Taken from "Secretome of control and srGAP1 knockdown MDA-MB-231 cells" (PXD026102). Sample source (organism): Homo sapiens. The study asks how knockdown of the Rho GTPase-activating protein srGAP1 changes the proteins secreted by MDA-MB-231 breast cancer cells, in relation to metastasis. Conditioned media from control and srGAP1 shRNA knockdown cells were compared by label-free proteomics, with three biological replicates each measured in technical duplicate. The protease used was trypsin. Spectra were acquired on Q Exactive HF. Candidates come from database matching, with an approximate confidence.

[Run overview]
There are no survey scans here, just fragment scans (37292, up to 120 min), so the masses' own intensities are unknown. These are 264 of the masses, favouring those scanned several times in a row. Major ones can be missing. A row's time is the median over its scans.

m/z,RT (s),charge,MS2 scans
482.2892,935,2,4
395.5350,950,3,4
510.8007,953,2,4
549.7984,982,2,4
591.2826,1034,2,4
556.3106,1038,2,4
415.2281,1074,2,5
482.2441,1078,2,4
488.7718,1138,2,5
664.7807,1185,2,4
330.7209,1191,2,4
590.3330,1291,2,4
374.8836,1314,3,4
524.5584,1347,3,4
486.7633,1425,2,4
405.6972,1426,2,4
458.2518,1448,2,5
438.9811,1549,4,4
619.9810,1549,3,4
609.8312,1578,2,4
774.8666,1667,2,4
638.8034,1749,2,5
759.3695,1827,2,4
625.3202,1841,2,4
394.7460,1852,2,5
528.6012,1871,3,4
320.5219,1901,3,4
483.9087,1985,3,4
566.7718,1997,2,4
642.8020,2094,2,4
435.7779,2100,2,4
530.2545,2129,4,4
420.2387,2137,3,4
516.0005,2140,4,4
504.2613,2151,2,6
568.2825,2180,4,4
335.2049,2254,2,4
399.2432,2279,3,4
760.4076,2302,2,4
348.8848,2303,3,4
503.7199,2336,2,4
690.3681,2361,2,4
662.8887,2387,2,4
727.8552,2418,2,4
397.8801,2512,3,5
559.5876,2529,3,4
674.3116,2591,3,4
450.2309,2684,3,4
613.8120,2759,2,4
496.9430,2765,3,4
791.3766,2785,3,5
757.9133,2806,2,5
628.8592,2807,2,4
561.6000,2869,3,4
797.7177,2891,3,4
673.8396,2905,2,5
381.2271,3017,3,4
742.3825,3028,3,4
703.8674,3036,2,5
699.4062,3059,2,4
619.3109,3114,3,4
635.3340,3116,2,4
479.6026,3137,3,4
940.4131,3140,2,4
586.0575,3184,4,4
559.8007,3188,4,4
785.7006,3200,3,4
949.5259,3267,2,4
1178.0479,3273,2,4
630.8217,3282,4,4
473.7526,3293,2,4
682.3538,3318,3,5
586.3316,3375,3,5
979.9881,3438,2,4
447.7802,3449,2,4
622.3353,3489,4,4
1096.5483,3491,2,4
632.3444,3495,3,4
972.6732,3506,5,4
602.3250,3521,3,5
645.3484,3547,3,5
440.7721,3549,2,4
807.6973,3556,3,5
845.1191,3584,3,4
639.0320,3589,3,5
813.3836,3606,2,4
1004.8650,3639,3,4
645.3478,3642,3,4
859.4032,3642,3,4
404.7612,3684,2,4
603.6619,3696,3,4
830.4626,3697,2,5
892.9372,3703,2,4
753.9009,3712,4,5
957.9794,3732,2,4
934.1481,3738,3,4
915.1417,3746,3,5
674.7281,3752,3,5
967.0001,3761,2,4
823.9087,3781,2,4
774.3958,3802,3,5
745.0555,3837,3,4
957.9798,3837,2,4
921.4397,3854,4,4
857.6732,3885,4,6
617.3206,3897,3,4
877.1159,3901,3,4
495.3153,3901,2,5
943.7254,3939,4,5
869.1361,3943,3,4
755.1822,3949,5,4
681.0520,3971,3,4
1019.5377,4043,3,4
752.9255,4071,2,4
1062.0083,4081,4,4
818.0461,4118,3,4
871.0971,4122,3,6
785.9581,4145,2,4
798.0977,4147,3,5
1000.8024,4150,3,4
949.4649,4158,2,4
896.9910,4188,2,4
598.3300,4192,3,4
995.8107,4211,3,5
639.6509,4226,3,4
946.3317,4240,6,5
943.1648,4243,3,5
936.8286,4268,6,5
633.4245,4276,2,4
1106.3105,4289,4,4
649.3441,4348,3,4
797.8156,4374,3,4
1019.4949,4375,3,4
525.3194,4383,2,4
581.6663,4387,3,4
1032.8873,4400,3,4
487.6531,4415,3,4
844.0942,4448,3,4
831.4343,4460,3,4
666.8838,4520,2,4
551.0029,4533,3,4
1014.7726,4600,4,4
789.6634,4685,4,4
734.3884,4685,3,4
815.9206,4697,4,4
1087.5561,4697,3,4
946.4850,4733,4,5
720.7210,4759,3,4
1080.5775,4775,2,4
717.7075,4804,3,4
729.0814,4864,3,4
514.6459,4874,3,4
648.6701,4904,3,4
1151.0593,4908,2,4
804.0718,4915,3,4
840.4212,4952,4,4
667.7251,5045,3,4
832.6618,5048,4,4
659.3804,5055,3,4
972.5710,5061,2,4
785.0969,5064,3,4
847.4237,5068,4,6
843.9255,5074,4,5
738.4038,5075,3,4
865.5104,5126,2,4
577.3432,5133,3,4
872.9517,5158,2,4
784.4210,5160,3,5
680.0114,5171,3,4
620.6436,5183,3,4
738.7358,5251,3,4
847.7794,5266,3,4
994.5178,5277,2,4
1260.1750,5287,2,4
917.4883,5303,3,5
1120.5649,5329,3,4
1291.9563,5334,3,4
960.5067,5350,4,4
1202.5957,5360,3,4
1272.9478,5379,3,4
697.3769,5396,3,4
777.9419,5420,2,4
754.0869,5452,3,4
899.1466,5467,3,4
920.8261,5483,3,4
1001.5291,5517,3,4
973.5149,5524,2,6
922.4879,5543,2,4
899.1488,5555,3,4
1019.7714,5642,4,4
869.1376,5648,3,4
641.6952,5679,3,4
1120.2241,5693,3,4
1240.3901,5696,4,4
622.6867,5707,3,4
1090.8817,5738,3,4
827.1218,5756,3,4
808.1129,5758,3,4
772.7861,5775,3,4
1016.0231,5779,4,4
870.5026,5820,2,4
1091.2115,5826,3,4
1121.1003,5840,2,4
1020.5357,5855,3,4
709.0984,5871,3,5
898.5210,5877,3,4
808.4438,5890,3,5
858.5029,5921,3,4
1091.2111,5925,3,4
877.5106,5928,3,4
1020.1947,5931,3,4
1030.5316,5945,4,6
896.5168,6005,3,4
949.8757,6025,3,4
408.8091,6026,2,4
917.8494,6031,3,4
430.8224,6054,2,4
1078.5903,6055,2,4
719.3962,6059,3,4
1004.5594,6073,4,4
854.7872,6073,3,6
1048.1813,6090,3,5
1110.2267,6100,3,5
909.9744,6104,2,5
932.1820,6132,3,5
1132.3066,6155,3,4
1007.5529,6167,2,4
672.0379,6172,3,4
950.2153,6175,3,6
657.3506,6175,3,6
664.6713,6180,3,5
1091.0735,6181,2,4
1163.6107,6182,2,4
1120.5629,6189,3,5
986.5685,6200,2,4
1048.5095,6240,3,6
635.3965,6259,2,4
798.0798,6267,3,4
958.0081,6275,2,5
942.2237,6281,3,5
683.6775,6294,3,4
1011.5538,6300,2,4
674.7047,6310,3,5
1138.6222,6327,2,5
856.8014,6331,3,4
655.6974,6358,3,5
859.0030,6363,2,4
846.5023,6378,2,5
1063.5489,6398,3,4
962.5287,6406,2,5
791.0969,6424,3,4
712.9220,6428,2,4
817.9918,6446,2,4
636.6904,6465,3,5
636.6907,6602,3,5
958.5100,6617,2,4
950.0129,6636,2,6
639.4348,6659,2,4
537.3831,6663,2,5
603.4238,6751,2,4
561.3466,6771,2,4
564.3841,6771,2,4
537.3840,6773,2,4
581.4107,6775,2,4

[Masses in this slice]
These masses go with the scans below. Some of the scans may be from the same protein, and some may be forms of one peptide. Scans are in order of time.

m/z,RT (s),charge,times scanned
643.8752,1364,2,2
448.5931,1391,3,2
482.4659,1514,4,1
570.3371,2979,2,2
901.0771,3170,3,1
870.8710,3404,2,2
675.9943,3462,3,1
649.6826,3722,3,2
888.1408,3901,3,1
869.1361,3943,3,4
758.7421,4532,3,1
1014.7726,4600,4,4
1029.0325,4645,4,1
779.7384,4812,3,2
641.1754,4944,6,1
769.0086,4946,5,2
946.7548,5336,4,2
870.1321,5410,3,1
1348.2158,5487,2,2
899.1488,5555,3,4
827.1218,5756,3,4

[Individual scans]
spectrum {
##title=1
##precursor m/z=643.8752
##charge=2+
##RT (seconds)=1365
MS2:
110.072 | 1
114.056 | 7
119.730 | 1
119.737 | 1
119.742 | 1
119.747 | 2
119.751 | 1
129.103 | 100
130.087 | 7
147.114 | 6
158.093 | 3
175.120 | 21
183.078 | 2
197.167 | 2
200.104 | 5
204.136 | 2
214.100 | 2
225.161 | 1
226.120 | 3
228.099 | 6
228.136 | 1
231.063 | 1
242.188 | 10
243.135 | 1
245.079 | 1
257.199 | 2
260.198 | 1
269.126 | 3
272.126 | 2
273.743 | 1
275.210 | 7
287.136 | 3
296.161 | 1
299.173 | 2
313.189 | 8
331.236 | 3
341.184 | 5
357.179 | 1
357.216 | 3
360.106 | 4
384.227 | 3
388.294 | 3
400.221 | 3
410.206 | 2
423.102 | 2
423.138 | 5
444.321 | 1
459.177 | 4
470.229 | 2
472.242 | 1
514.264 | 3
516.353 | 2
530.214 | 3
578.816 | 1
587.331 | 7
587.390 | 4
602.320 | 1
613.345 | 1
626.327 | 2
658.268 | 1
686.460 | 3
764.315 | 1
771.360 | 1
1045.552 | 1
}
Sequence: LKDDEVAQLKK
Confidence: confident, 99%
Ion assignments:
147.114,y(1)
275.210,y(2)
388.294,y(3)
516.353,y(4)
587.390,y(5)
686.460,y(6)
1045.552,y(9)
587.331,y(10) 2+
242.188,b(2)
357.216,b(3)
472.242,b(4)
129.103,y(1)-H2O
130.087,y(1)-NH3
257.199,y(2)-H2O
578.816,y(10)-NH3 2+
225.161,b(2)-NH3
299.173,int(VAQ)
313.189,int(AQL)
360.106,int(DDE)
459.177,int(DDEV)

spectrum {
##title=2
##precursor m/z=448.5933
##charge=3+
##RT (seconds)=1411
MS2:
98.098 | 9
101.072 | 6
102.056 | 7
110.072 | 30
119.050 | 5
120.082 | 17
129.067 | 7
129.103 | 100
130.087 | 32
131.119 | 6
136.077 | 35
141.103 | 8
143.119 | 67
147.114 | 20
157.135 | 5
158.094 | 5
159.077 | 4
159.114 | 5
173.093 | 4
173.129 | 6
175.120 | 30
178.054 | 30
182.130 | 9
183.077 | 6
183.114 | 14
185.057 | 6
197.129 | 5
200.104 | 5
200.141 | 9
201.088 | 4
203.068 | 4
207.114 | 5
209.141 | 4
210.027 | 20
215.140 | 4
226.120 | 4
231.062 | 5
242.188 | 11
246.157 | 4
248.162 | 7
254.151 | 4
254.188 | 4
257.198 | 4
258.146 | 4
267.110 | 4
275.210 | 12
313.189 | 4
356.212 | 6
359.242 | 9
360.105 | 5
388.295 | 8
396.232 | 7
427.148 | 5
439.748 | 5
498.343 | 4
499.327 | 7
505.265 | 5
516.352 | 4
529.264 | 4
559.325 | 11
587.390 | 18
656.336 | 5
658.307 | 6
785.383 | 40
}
Sequence: LKD[Carbamidomethyl]DEVAQLKK
Confidence: doubtful, 35%
Runners-up: LKDD[Carbamidomethyl]EVAQLKK, doubtful, 20%; [Carbamidomethyl]-LKDDEVAQLKK, doubtful, 15%
Ion assignments for the first candidate:
147.114,y(1)
275.210,y(2)
388.295,y(3)
516.352,y(4)
587.390,y(5)
242.188,b(2)
529.264,b(4)
658.307,b(5)
129.103,y(1)-H2O
130.087,y(1)-NH3
257.198,y(2)-H2O
498.343,y(4)-H2O
499.327,y(4)-NH3
101.072,imm(Q)
102.056,imm(E)

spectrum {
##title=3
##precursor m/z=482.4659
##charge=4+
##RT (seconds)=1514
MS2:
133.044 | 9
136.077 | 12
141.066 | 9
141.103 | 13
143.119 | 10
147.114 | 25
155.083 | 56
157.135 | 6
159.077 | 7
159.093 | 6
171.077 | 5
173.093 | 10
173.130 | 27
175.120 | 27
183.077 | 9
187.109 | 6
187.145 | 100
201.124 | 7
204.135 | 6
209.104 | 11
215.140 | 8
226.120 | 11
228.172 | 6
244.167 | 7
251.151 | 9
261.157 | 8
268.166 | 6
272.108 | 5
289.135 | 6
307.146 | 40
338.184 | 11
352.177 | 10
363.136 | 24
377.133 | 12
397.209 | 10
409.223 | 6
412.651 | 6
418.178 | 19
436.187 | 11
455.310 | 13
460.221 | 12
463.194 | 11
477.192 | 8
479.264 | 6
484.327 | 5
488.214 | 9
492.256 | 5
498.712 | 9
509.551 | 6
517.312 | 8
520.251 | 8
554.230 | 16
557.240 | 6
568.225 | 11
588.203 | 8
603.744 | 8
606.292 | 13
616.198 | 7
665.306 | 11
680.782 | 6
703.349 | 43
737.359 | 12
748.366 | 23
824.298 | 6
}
Sequence: EASIHASC[Carbamidomethyl]C[Carbamidomethyl]HAPGLEC[Carbamidomethyl]K
Confidence: fairly confident, 90%
Ion assignments:
147.114,y(1)
307.146,y(2)
436.187,y(3)
606.292,y(5)
703.349,y(6)
352.177,y(6) 2+
509.551,y(13) 3+
289.135,y(2)-H2O
418.178,y(3)-H2O
183.077,b(2)-H2O
520.251,b(5)-H2O
568.225,b(10)-H2O 2+
603.744,b(11)-H2O 2+
680.782,b(13)-H2O 2+
173.093,a(2)
226.120,int(APG)
268.166,int(PGL)
338.184,int(SIH)
397.209,int(PGLE)
409.223,int(ASIH)
557.240,int(PGLEC[Carbamidomethyl])
133.044,imm(C(cam))

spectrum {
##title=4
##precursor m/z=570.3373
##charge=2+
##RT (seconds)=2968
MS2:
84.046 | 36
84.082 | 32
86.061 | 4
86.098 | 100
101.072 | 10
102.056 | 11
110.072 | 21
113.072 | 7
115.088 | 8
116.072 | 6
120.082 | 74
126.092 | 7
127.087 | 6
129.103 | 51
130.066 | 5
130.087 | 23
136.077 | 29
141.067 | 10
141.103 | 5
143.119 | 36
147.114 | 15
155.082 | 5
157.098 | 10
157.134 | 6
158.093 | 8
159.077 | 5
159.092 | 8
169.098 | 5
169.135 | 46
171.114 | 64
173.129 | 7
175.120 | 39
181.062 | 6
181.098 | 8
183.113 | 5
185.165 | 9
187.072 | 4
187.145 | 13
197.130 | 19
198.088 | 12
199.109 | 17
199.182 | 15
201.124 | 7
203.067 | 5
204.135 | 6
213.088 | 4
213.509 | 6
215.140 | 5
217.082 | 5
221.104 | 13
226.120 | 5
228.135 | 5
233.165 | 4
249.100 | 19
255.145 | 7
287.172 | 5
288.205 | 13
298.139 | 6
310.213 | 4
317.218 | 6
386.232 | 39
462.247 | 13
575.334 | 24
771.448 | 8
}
Sequence: AVPTPVITWR
Confidence: confident, 99%
Ion assignments:
175.120,y(1)
462.247,y(3)
575.334,y(4)
386.232,y(6) 2+
171.114,b(2)
158.093,y(1)-NH3
143.119,a(2)
310.213,int(PVI)
86.098,imm(L/I)
159.092,imm(W)

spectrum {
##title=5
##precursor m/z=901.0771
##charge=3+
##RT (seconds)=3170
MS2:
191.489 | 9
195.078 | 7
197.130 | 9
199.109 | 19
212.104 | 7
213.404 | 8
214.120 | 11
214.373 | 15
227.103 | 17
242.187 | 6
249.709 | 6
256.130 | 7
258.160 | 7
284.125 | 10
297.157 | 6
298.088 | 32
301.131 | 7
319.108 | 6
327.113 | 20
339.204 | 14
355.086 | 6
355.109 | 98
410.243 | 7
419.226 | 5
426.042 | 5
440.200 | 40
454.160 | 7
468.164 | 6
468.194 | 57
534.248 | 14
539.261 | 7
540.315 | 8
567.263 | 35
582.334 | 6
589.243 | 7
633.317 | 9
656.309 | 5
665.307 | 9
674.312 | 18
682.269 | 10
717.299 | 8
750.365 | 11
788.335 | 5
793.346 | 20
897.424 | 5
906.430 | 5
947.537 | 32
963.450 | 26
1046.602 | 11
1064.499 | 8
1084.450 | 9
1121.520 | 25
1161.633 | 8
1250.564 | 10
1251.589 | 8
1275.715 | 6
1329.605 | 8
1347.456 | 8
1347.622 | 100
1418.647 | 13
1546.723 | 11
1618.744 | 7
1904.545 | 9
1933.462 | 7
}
Sequence: C[Pyro-carbamidomethyl]GPGLVC[Carbamidomethyl]ASQAAGAAPEGTGLC[Carbamidomethyl]VC[Carbamidomethyl]AQR
Confidence: leaning, 70%
Ion assignments:
534.248,y(4)
633.317,y(5)
793.346,y(6)
906.430,y(7)
963.450,y(8)
1064.499,y(9)
1121.520,y(10)
1250.564,y(11)
1347.622,y(12)
674.312,y(12) 2+
1418.647,y(13)
1546.723,y(15)
298.088,b(3)
355.109,b(4)
468.194,b(5)
567.263,b(6)
1084.450,b(11)
1329.605,y(12)-H2O
665.307,y(12)-H2O 2+
327.113,a(4)
440.200,a(5)
199.109,int(PE-CO)
212.104,int(GPG)
227.103,int(PE)
284.125,int(PEG)
297.157,int(GAAP)
319.108,int(C[Carbamidomethyl]AS)

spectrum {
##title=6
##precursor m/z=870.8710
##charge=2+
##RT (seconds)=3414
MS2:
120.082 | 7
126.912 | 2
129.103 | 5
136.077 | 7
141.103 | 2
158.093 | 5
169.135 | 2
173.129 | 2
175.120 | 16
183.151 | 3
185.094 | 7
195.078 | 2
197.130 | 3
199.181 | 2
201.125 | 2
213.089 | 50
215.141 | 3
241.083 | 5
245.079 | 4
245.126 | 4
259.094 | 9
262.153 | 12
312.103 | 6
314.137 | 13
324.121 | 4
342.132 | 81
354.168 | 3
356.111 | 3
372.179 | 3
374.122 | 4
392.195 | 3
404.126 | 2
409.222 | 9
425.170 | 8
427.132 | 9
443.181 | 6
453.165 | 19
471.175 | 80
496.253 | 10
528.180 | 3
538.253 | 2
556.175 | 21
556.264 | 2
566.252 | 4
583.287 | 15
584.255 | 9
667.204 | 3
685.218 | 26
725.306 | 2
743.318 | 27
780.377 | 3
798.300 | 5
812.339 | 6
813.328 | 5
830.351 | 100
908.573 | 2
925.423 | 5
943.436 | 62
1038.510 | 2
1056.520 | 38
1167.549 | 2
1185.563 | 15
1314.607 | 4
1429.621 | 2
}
Sequence: C[Pyro-carbamidomethyl]APDEELLSC[Carbamidomethyl]SSFSR
Confidence: leaning, 70%
Ion assignments:
175.120,y(1)
262.153,y(2)
409.222,y(3)
496.253,y(4)
583.287,y(5)
743.318,y(6)
830.351,y(7)
943.436,y(8)
1056.520,y(9)
1185.563,y(10)
1314.607,y(11)
312.103,b(3)
427.132,b(4)
556.175,b(5)
685.218,b(6)
798.300,b(7)
158.093,y(1)-NH3
245.126,y(2)-NH3
392.195,y(3)-NH3
725.306,y(6)-H2O
812.339,y(7)-H2O
813.328,y(7)-NH3
925.423,y(8)-H2O
1038.510,y(9)-H2O
1167.549,y(10)-H2O
667.204,b(6)-H2O
528.180,a(5)
173.129,int(LS-CO)
185.094,int(PD-CO)
201.125,int(LS)
213.089,int(PD)
241.083,int(EE-H2O)
245.079,int(DE)
259.094,int(EE)
324.121,int(PDE-H2O)
342.132,int(PDE)
354.168,int(EEL-H2O)
356.111,int(DEE-H2O)
372.179,int(EEL)
374.122,int(DEE)
471.175,int(PDEE)
120.082,imm(F)

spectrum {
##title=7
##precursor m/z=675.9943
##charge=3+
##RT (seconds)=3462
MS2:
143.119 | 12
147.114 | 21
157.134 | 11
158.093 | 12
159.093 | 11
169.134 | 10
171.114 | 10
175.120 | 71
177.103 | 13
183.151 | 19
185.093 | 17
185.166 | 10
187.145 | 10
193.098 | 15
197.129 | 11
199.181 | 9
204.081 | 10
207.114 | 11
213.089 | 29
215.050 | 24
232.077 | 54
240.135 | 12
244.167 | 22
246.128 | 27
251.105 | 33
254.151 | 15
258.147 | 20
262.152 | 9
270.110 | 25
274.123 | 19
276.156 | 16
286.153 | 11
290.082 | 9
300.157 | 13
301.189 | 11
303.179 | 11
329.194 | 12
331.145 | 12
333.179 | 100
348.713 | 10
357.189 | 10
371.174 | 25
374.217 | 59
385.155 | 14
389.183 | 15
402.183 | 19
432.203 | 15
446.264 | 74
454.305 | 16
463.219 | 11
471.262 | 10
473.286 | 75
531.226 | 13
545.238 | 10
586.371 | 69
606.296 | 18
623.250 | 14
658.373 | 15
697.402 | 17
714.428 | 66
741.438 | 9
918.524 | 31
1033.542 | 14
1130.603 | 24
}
Sequence: IGYEC[Carbamidomethyl]LC[Carbamidomethyl]PDGFQLVAQR
Confidence: confident, 99%
Ion assignments:
175.120,y(1)
303.179,y(2)
374.217,y(3)
473.286,y(4)
586.371,y(5)
714.428,y(6)
918.524,y(8)
1033.542,y(9)
1130.603,y(10)
171.114,b(2)
463.219,b(4)
623.250,b(5)
158.093,y(1)-NH3
286.153,y(2)-NH3
357.189,y(3)-NH3
697.402,y(6)-NH3
143.119,a(2)
270.110,int(PDG)
371.174,int(LC[Carbamidomethyl]P)
545.238,int(PDGFQ)

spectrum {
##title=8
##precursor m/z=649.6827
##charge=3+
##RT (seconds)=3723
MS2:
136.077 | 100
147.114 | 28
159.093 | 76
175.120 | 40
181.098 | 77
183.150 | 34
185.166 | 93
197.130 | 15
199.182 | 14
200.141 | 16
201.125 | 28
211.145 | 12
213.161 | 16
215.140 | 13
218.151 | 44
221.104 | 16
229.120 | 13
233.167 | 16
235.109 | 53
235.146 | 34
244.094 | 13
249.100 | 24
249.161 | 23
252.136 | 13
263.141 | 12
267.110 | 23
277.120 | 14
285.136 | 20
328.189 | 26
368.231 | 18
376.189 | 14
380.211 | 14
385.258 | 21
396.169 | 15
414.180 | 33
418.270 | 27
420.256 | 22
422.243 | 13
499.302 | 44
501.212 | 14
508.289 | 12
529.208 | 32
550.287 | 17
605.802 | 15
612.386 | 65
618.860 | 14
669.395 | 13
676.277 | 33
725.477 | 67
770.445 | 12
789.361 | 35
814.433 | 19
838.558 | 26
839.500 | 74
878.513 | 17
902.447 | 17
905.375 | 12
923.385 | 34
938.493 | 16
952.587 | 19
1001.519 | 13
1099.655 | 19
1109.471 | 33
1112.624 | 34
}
Sequence: GGPSDHEATAWILINPLR
Confidence: fairly confident, 90%
Ion assignments:
175.120,y(1)
385.258,y(3)
499.302,y(4)
612.386,y(5)
725.477,y(6)
838.558,y(7)
923.385,b(10)
1109.471,b(11)
368.231,y(3)-NH3
267.110,b(6)-H2O 2+
905.375,b(10)-H2O
159.093,imm(W)

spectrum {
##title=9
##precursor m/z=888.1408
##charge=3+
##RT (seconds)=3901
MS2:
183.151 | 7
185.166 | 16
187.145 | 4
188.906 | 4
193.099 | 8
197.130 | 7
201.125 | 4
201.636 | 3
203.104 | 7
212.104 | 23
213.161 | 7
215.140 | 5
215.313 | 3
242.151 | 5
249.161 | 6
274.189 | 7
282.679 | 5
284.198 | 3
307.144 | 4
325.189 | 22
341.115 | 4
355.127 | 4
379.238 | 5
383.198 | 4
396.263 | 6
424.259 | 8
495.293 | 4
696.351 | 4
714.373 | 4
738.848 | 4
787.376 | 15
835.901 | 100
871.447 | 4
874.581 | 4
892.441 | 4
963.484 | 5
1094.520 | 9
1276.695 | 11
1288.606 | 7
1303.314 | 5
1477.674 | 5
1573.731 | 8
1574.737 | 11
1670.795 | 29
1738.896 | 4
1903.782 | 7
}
Sequence: VLTPNLVAALPPSTH[Carbamidomethyl]GAGWQLFC[Carbamidomethyl]R
Confidence: doubtful, 35%
Ion assignments:
1094.520,y(9)
1288.606,y(10)
738.848,y(12) 2+
1573.731,y(13)
787.376,y(13) 2+
1670.795,y(14)
835.901,y(14) 2+
892.441,y(15) 2+
963.484,y(17) 2+
213.161,b(2)
185.166,a(2)
187.145,int(LT-CO)
197.130,int(LT-H2O)
212.104,int(PN)
215.140,int(LT)
242.151,int(QL)
284.198,int(LVA)
325.189,int(PNL)
379.238,int(ALPP)
383.198,int(PPST)
424.259,int(PNLV)
495.293,int(PNLVA)
1574.737,y(13) M+1

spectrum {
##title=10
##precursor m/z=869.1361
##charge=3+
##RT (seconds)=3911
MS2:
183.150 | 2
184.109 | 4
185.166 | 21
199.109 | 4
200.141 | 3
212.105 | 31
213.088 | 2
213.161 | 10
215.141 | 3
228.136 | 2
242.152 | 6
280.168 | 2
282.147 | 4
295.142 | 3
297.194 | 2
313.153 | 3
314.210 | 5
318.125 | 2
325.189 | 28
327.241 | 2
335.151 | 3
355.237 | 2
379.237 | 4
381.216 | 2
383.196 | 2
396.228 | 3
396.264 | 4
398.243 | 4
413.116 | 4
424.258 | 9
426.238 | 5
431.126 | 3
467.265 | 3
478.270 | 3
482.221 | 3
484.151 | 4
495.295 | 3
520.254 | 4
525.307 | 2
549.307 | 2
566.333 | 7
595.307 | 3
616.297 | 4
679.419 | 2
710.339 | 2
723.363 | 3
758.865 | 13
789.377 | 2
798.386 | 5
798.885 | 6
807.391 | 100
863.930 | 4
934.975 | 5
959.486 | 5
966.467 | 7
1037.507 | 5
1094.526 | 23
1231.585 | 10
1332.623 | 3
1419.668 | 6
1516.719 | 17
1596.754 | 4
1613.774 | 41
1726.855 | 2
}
Sequence: VLTPNLVAALPPSTHGAGWQLFC[Carbamidomethyl]R
Confidence: confident, 99%
Ion assignments:
335.151,y(2)
482.221,y(3)
595.307,y(4)
723.363,y(5)
966.467,y(7)
1037.507,y(8)
1094.526,y(9)
1231.585,y(10)
616.297,y(10) 2+
1332.623,y(11)
1419.668,y(12)
710.339,y(12) 2+
1516.719,y(13)
758.865,y(13) 2+
1613.774,y(14)
807.391,y(14) 2+
1726.855,y(15)
863.930,y(15) 2+
934.975,y(17) 2+
213.161,b(2)
314.210,b(3)
525.307,b(5)
318.125,y(2)-NH3
1596.754,y(14)-NH3
798.386,y(14)-H2O 2+
798.885,y(14)-NH3 2+
185.166,a(2)
184.109,int(PN-CO)
199.109,int(TP)
200.141,int(NL-CO)
212.105,int(PN)
215.141,int(LT)
228.136,int(NL)
242.152,int(QL)
282.147,int(PPS)
295.142,int(TPN-H2O)
313.153,int(TPN)
325.189,int(PNL)
355.237,int(LVAA)
379.237,int(ALPP)
383.196,int(PPST)
398.243,int(NLVA)
424.258,int(PNLV)
426.238,int(LTPN)
495.295,int(PNLVA)
520.254,int(PPSTH)
566.333,int(PNLVAA)

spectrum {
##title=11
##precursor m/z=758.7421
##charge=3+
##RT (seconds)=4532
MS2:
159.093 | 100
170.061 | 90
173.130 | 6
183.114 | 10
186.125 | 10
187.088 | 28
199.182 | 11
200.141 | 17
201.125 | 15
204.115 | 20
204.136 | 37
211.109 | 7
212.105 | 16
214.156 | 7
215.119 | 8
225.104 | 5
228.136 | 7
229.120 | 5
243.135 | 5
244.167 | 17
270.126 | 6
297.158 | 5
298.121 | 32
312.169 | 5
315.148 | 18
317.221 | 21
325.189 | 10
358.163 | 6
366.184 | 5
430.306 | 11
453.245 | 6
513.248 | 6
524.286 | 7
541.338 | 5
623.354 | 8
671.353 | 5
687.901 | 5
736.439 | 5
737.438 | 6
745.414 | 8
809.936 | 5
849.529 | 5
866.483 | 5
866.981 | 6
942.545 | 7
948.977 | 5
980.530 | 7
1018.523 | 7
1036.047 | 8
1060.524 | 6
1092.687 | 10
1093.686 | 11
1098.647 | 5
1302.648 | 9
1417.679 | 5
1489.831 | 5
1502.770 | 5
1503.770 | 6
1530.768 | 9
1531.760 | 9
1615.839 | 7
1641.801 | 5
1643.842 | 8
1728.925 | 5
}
Sequence: WQLDLEDLYRPTWQLLGK
Confidence: confident, 99%
Ion assignments:
204.136,y(2)
317.221,y(3)
430.306,y(4)
942.545,y(8)
1098.647,y(9)
687.901,y(11) 2+
1489.831,y(12)
745.414,y(12) 2+
809.936,y(13) 2+
866.483,y(14) 2+
980.530,y(16) 2+
315.148,b(2)
1530.768,b(12)
1036.047,b(16) 2+
186.125,y(2)-H2O
541.338,y(5)-NH3
298.121,b(2)-NH3
1502.770,a(12)
358.163,int(DLE)
513.248,int(PTWQ)
159.093,imm(W)
866.981,y(14) 2+ M+1
1503.770,a(12) M+1
1531.760,b(12) M+1

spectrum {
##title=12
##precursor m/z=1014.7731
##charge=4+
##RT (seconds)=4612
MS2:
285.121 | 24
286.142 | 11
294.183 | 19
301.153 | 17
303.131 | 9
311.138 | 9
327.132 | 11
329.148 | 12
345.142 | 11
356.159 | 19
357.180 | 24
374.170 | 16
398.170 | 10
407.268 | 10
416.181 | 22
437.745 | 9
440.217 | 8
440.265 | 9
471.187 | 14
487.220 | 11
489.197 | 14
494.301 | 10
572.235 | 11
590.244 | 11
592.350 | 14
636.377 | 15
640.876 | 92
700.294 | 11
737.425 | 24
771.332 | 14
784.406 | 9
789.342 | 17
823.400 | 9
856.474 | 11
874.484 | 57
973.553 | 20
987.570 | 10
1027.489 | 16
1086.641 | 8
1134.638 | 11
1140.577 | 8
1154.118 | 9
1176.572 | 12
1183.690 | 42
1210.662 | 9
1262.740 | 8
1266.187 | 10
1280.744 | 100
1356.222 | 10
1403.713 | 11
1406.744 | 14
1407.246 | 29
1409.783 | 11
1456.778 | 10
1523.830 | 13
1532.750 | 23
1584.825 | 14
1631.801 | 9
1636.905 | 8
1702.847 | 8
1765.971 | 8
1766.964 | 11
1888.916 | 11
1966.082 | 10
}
Sequence: SGSAADTQAVADAVTYQLGFHSIELNEPPLVHTAASLFK
Confidence: confident, 99%
Ion assignments:
294.183,y(2)
407.268,y(3)
494.301,y(4)
636.377,y(6)
737.425,y(7)
874.484,y(8)
437.745,y(8) 2+
973.553,y(9)
1086.641,y(10)
1183.690,y(11)
592.350,y(11) 2+
1280.744,y(12)
640.876,y(12) 2+
1409.783,y(13)
1523.830,y(14)
1636.905,y(15)
1765.971,y(16)
1966.082,y(18)
1154.118,y(21) 2+
1210.662,y(22) 2+
1356.222,y(24) 2+
1406.744,y(25) 2+
1584.825,y(29) 2+
303.131,b(4)
374.170,b(5)
489.197,b(6)
590.244,b(7)
789.342,b(9)
856.474,y(8)-H2O
1262.740,y(12)-H2O
1266.187,y(23)-NH3 2+
285.121,b(4)-H2O
356.159,b(5)-H2O
471.187,b(6)-H2O
572.235,b(7)-H2O
700.294,b(8)-H2O
771.332,b(9)-H2O
286.142,int(VAD)
301.153,int(TQA)
327.132,int(DTQ-H2O)
345.142,int(DTQ)
357.180,int(ELN)
416.181,int(ADTQ)
1407.246,y(25) 2+ M+1
1766.964,y(16) M+1

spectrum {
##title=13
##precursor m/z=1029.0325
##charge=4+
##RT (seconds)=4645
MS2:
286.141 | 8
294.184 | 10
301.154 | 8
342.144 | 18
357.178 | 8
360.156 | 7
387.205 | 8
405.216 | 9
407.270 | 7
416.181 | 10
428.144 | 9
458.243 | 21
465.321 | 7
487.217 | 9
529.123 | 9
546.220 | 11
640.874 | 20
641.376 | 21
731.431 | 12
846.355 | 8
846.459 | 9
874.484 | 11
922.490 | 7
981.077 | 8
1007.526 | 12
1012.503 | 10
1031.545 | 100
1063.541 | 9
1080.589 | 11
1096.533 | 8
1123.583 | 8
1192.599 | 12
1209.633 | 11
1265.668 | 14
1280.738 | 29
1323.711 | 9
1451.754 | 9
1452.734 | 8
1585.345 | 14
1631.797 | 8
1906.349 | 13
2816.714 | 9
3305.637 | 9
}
Sequence: [Carbamidomethyl]-SGSAADTQAVADAVTYQLGFHSIELNEPPLVHTAASLFK
Confidence: doubtful, 35%
Ion assignments:
294.184,y(2)
407.270,y(3)
874.484,y(8)
1280.738,y(12)
640.874,y(12) 2+
360.156,b(4)
546.220,b(6)
846.355,b(9)
1265.668,y(23)-H2O 2+
342.144,b(4)-H2O
286.141,int(VAD)
301.154,int(TQA)
357.178,int(ELN)
405.216,int(YQL)
416.181,int(ADTQ)
641.376,y(12) 2+ M+1

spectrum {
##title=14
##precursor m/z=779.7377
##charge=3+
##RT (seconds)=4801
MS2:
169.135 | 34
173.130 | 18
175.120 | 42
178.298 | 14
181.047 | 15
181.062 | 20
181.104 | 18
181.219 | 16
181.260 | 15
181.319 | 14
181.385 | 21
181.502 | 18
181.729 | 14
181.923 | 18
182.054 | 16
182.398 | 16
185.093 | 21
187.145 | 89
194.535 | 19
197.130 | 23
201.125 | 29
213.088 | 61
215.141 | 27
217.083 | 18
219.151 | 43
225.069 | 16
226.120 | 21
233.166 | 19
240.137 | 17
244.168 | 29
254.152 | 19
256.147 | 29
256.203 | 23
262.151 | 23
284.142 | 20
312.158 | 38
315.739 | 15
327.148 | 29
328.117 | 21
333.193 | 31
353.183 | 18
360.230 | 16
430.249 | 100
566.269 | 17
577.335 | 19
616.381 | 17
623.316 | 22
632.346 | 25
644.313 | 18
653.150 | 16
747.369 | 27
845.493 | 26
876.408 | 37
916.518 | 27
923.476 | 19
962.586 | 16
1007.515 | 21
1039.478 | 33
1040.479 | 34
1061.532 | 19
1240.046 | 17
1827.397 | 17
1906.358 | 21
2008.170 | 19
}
Sequence: FVASWALLPDVVYEDTTPWK
Confidence: leaning, 80%
Ion assignments:
333.193,y(2)
430.249,y(3)
632.346,y(5)
747.369,y(6)
876.408,y(7)
1039.478,y(8)
644.313,b(6)-H2O
219.151,a(2)
1040.479,y(8) M+1

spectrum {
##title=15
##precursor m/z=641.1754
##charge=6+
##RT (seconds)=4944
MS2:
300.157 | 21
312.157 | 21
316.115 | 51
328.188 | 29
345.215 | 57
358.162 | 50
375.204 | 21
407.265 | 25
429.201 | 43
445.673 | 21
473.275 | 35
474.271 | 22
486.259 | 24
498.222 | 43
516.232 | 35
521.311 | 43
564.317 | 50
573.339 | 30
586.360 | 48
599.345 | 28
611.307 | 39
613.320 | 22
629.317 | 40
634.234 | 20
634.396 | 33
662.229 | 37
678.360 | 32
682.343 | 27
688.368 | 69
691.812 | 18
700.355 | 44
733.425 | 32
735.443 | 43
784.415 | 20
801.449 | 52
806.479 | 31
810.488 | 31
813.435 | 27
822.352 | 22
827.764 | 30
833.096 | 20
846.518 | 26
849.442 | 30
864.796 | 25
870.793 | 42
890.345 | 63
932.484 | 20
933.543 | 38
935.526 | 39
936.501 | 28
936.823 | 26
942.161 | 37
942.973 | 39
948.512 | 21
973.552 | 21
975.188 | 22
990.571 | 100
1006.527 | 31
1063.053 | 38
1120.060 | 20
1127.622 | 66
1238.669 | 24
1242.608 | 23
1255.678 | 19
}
Sequence: unknown

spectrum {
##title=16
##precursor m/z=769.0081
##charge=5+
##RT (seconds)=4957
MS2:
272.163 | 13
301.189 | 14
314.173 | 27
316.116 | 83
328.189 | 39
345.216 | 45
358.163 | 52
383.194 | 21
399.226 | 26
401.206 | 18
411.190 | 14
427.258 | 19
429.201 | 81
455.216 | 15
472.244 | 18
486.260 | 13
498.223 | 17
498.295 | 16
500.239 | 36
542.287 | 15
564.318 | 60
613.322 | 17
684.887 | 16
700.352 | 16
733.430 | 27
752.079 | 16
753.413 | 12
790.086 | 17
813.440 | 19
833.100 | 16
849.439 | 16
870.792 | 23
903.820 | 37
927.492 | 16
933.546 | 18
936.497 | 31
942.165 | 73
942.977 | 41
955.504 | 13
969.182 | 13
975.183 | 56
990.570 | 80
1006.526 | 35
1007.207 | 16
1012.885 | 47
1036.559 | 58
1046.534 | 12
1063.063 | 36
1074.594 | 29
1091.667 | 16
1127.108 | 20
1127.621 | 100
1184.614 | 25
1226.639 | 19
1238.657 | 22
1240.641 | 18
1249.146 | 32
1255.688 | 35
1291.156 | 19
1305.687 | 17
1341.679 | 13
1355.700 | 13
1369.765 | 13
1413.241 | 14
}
Sequence: not identified

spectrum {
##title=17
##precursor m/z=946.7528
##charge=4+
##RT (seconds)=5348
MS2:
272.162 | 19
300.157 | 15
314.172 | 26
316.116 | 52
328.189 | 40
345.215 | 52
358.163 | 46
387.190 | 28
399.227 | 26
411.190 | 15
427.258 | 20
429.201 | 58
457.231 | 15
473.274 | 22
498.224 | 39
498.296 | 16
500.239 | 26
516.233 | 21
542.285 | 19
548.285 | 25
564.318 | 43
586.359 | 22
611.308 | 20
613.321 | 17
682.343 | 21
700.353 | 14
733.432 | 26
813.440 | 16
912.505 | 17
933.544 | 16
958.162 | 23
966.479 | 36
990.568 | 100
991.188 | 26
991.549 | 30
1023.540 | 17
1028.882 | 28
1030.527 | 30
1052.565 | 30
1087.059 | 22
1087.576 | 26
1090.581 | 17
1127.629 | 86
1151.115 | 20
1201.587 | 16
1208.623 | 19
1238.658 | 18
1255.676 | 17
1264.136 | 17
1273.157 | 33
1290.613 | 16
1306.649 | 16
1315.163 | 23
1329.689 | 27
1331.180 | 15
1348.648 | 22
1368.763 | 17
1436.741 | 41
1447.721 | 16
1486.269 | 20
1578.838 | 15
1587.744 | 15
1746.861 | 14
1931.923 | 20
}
Sequence: SLADELALVDVLEDKLKGEMMDLQHGSLFLQTPK
Confidence: confident, 99%
Ion assignments:
345.215,y(3)
473.274,y(4)
586.359,y(5)
733.432,y(6)
933.544,y(8)
990.568,y(9)
1127.629,y(10)
564.318,y(10) 2+
1255.676,y(11)
1368.763,y(12)
966.479,y(17) 2+
1030.527,y(18) 2+
1087.059,y(19) 2+
1151.115,y(20) 2+
1273.157,y(22) 2+
1329.689,y(23) 2+
1436.741,y(25) 2+
958.162,y(25) 3+
1486.269,y(26) 2+
991.188,y(26) 3+
1028.882,y(27) 3+
1052.565,y(28) 3+
272.162,b(3)
387.190,b(4)
516.233,b(5)
700.353,b(7)
813.440,b(8)
912.505,b(9)
328.189,y(3)-NH3
1238.658,y(11)-NH3
1264.136,y(22)-H2O 2+
498.224,b(5)-H2O
611.308,b(6)-H2O
682.343,b(7)-H2O
300.157,int(LAD)
314.172,int(ELA)
316.116,int(ADE)
358.163,int(DEL)
399.227,int(ALVD)
427.258,int(ELAL)
429.201,int(LADE)
457.231,int(DVLE)

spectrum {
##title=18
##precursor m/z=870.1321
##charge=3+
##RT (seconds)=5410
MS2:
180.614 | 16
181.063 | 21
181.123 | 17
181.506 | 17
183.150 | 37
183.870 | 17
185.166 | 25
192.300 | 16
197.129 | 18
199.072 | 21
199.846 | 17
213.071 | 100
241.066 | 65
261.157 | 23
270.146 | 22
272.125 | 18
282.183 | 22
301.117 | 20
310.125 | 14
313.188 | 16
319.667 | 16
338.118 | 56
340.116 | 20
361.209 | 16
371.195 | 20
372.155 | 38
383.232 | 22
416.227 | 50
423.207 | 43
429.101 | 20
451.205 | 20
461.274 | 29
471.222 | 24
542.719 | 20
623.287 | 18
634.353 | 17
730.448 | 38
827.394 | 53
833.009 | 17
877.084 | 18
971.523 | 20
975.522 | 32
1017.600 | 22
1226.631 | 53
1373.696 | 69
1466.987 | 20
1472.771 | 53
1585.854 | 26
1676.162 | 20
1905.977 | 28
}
Sequence: C[Pyro-carbamidomethyl]PPLATTSVIIVFHNEAWSTLLR
Confidence: tentative, 40%
Ion assignments:
975.522,y(8)
1226.631,y(10)
1373.696,y(11)
1472.771,y(12)
1585.854,y(13)
241.066,b(2)
338.118,b(3)
451.205,b(4)
623.287,b(6)
213.071,a(2)
310.125,a(3)
423.207,a(4)
282.183,int(PLA)
383.232,int(PLAT)

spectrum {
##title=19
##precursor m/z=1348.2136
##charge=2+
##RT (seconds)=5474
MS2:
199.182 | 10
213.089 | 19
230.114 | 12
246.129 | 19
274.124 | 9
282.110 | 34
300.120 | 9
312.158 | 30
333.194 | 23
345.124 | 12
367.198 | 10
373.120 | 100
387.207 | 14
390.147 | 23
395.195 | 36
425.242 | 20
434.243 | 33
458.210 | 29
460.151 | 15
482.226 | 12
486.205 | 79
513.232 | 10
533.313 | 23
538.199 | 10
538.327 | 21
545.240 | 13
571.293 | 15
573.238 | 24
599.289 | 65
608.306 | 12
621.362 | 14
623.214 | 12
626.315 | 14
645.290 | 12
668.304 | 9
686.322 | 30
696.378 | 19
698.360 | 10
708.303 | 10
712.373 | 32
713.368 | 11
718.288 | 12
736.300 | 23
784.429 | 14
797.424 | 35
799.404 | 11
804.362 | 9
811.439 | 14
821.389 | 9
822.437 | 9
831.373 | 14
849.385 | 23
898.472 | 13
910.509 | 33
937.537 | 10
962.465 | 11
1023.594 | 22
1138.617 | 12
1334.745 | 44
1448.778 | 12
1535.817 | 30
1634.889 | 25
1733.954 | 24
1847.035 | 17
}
Sequence: YSPDC[Carbamidomethyl]IIIVVSNPVDILTYVTWK
Confidence: confident, 99%
Ion assignments:
333.194,y(2)
434.243,y(3)
533.313,y(4)
696.378,y(5)
797.424,y(6)
910.509,y(7)
1023.594,y(8)
1138.617,y(9)
1334.745,y(11)
1448.778,y(12)
1535.817,y(13)
1634.889,y(14)
1733.954,y(15)
1847.035,y(16)
623.214,b(5)
736.300,b(6)
849.385,b(7)
962.465,b(8)
718.288,b(6)-H2O
831.373,b(7)-H2O
708.303,a(6)
821.389,a(7)
282.110,int(SPD-H2O)
300.120,int(SPD)
312.158,int(PVD)
373.120,int(PDC[Carbamidomethyl])
387.207,int(C[Carbamidomethyl]II)
425.242,int(PVDI)
460.151,int(SPDC[Carbamidomethyl])
486.205,int(PDC[Carbamidomethyl]I)
538.327,int(PVDIL)
599.289,int(PDC[Carbamidomethyl]II)
712.373,int(PDC[Carbamidomethyl]III)

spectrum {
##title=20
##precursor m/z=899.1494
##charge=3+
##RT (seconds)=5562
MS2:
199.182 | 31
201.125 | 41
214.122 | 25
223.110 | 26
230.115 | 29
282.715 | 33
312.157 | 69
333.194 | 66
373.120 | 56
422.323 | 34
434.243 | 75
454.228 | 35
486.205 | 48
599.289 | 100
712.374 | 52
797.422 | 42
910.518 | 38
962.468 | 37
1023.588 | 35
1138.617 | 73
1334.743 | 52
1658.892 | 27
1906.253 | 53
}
Same neutral mass as scan 19, in a different charge state. Shared peaks include scan 19's b(8), y(2), y(3), y(6), y(7), y(8), y(9) and y(11).
Sequence: YSPDC[Carbamidomethyl]IIIVVSNPVDILTYVTWK
Confidence: fairly confident, 90%
Ion assignments:
333.194,y(2)
434.243,y(3)
797.422,y(6)
910.518,y(7)
1023.588,y(8)
1138.617,y(9)
1334.743,y(11)
962.468,b(8)
223.110,a(2)
201.125,int(VT)
312.157,int(PVD)
373.120,int(PDC[Carbamidomethyl])
486.205,int(PDC[Carbamidomethyl]I)
599.289,int(PDC[Carbamidomethyl]II)
712.374,int(PDC[Carbamidomethyl]III)

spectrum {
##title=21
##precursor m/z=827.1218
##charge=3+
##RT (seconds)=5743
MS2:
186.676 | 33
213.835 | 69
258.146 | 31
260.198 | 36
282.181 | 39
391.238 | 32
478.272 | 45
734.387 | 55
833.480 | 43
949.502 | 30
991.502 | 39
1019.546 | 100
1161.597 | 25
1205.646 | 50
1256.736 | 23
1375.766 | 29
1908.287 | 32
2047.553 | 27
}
Sequence: [Carbamidomethyl]-LKGYTNWAIGLSVADLIESMLK
Confidence: doubtful, 35%
Ion assignments:
260.198,y(2)
391.238,y(3)
478.272,y(4)
833.480,y(7)
1019.546,y(9)
1205.646,y(11)
1375.766,y(13)
734.387,b(6)
991.502,b(8)
1161.597,b(10)
282.181,b(2)-NH3
258.146,int(GLS)

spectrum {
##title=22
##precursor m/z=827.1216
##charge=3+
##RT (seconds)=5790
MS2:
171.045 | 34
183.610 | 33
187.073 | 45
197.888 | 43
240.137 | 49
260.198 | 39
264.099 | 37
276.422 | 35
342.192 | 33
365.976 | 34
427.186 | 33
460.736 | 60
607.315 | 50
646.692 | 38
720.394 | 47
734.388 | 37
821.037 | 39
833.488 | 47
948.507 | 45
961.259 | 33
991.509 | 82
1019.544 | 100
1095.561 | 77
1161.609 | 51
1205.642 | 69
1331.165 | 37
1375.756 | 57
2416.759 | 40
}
Sequence: [Carbamidomethyl]-LKGYTNWAIGLSVADLIESMLK
Confidence: tentative, 60%
Runners-up: LK[Carbamidomethyl]GYTNWAIGLSVADLIESMLK, doubtful, 10%
Ion assignments for the first candidate:
260.198,y(2)
607.315,y(5)
720.394,y(6)
833.488,y(7)
948.507,y(8)
1019.544,y(9)
1205.642,y(11)
1375.756,y(13)
734.388,b(6)
460.736,b(7) 2+
991.509,b(8)
1161.609,b(10)
187.073,int(AD)

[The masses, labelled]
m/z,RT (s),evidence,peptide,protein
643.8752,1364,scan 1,LKDDEVAQLKK,LDHB
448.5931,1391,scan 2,LKD[Carbamidomethyl]DEVAQLKK (only a guess),"LDHB, if the peptide is right"
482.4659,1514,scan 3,EASIHASC[Carbamidomethyl]C[Carbamidomethyl]HAPGLEC[Carbamidomethyl]K,PCSK9
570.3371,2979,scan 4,AVPTPVITWR,IGFBPL1
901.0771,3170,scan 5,C[Pyro-carbamidomethyl]GPGLVC[Carbamidomethyl]ASQAAGAAPEGTGLC[Carbamidomethyl]VC[Carbamidomethyl]AQR (uncertain),"IGFBPL1, if the peptide is right"
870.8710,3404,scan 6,C[Pyro-carbamidomethyl]APDEELLSC[Carbamidomethyl]SSFSR (uncertain),"PCSK9, if the peptide is right"
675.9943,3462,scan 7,IGYEC[Carbamidomethyl]LC[Carbamidomethyl]PDGFQLVAQR,LDLR
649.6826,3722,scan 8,GGPSDHEATAWILINPLR,IGFBPL1
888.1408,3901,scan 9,VLTPNLVAALPPSTH[Carbamidomethyl]GAGWQLFC[Carbamidomethyl]R (only a guess),"PCSK9, if the peptide is right"
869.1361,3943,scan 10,VLTPNLVAALPPSTHGAGWQLFC[Carbamidomethyl]R,PCSK9
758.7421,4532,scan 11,WQLDLEDLYRPTWQLLGK,PDGFC
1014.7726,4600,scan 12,SGSAADTQAVADAVTYQLGFHSIELNEPPLVHTAASLFK,PSMB6
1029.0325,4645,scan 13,[Carbamidomethyl]-SGSAADTQAVADAVTYQLGFHSIELNEPPLVHTAASLFK (only a guess),"PSMB6, if the peptide is right"
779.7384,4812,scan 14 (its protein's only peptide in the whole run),FVASWALLPDVVYEDTTPWK (uncertain),"OLFML2A, if the peptide is right (rests on one peptide)"
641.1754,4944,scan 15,unlabelled,-
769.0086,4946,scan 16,unlabelled,-
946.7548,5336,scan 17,SLADELALVDVLEDKLKGEMMDLQHGSLFLQTPK,LDHB
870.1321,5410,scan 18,C[Pyro-carbamidomethyl]PPLATTSVIIVFHNEAWSTLLR (only a guess),"GALNT6, if the peptide is right"
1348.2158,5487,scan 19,YSPDC[Carbamidomethyl]IIIVVSNPVDILTYVTWK,LDHB
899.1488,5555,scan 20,YSPDC[Carbamidomethyl]IIIVVSNPVDILTYVTWK,LDHB
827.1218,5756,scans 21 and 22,[Carbamidomethyl]-LKGYTNWAIGLSVADLIESMLK (uncertain),"LDHB, if the peptide is right"

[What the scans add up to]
- Scans 1, 17, 19 and 20: 3 peptides of L-lactate dehydrogenase B chain (LDHB, P07195). These scans cover residues 44-77, 128-150 and 309-319 of its 334 residues. Scans 2, 21 and 22 may belong here too.
- Scans 3 and 10: 2 peptides of Proprotein convertase subtilisin/kexin type 9 (PCSK9, Q8NBP7). These scans cover residues 435-458 and 593-609 of its 692 residues. Scans 6 and 9 may belong here too.
- Scans 4 and 8: 2 peptides of Insulin-like growth factor-binding protein-like 1 (IGFBPL1, Q8WX77). These scans cover residues 180-189 and 217-234 of its 278 residues. Scan 5 may belong here too.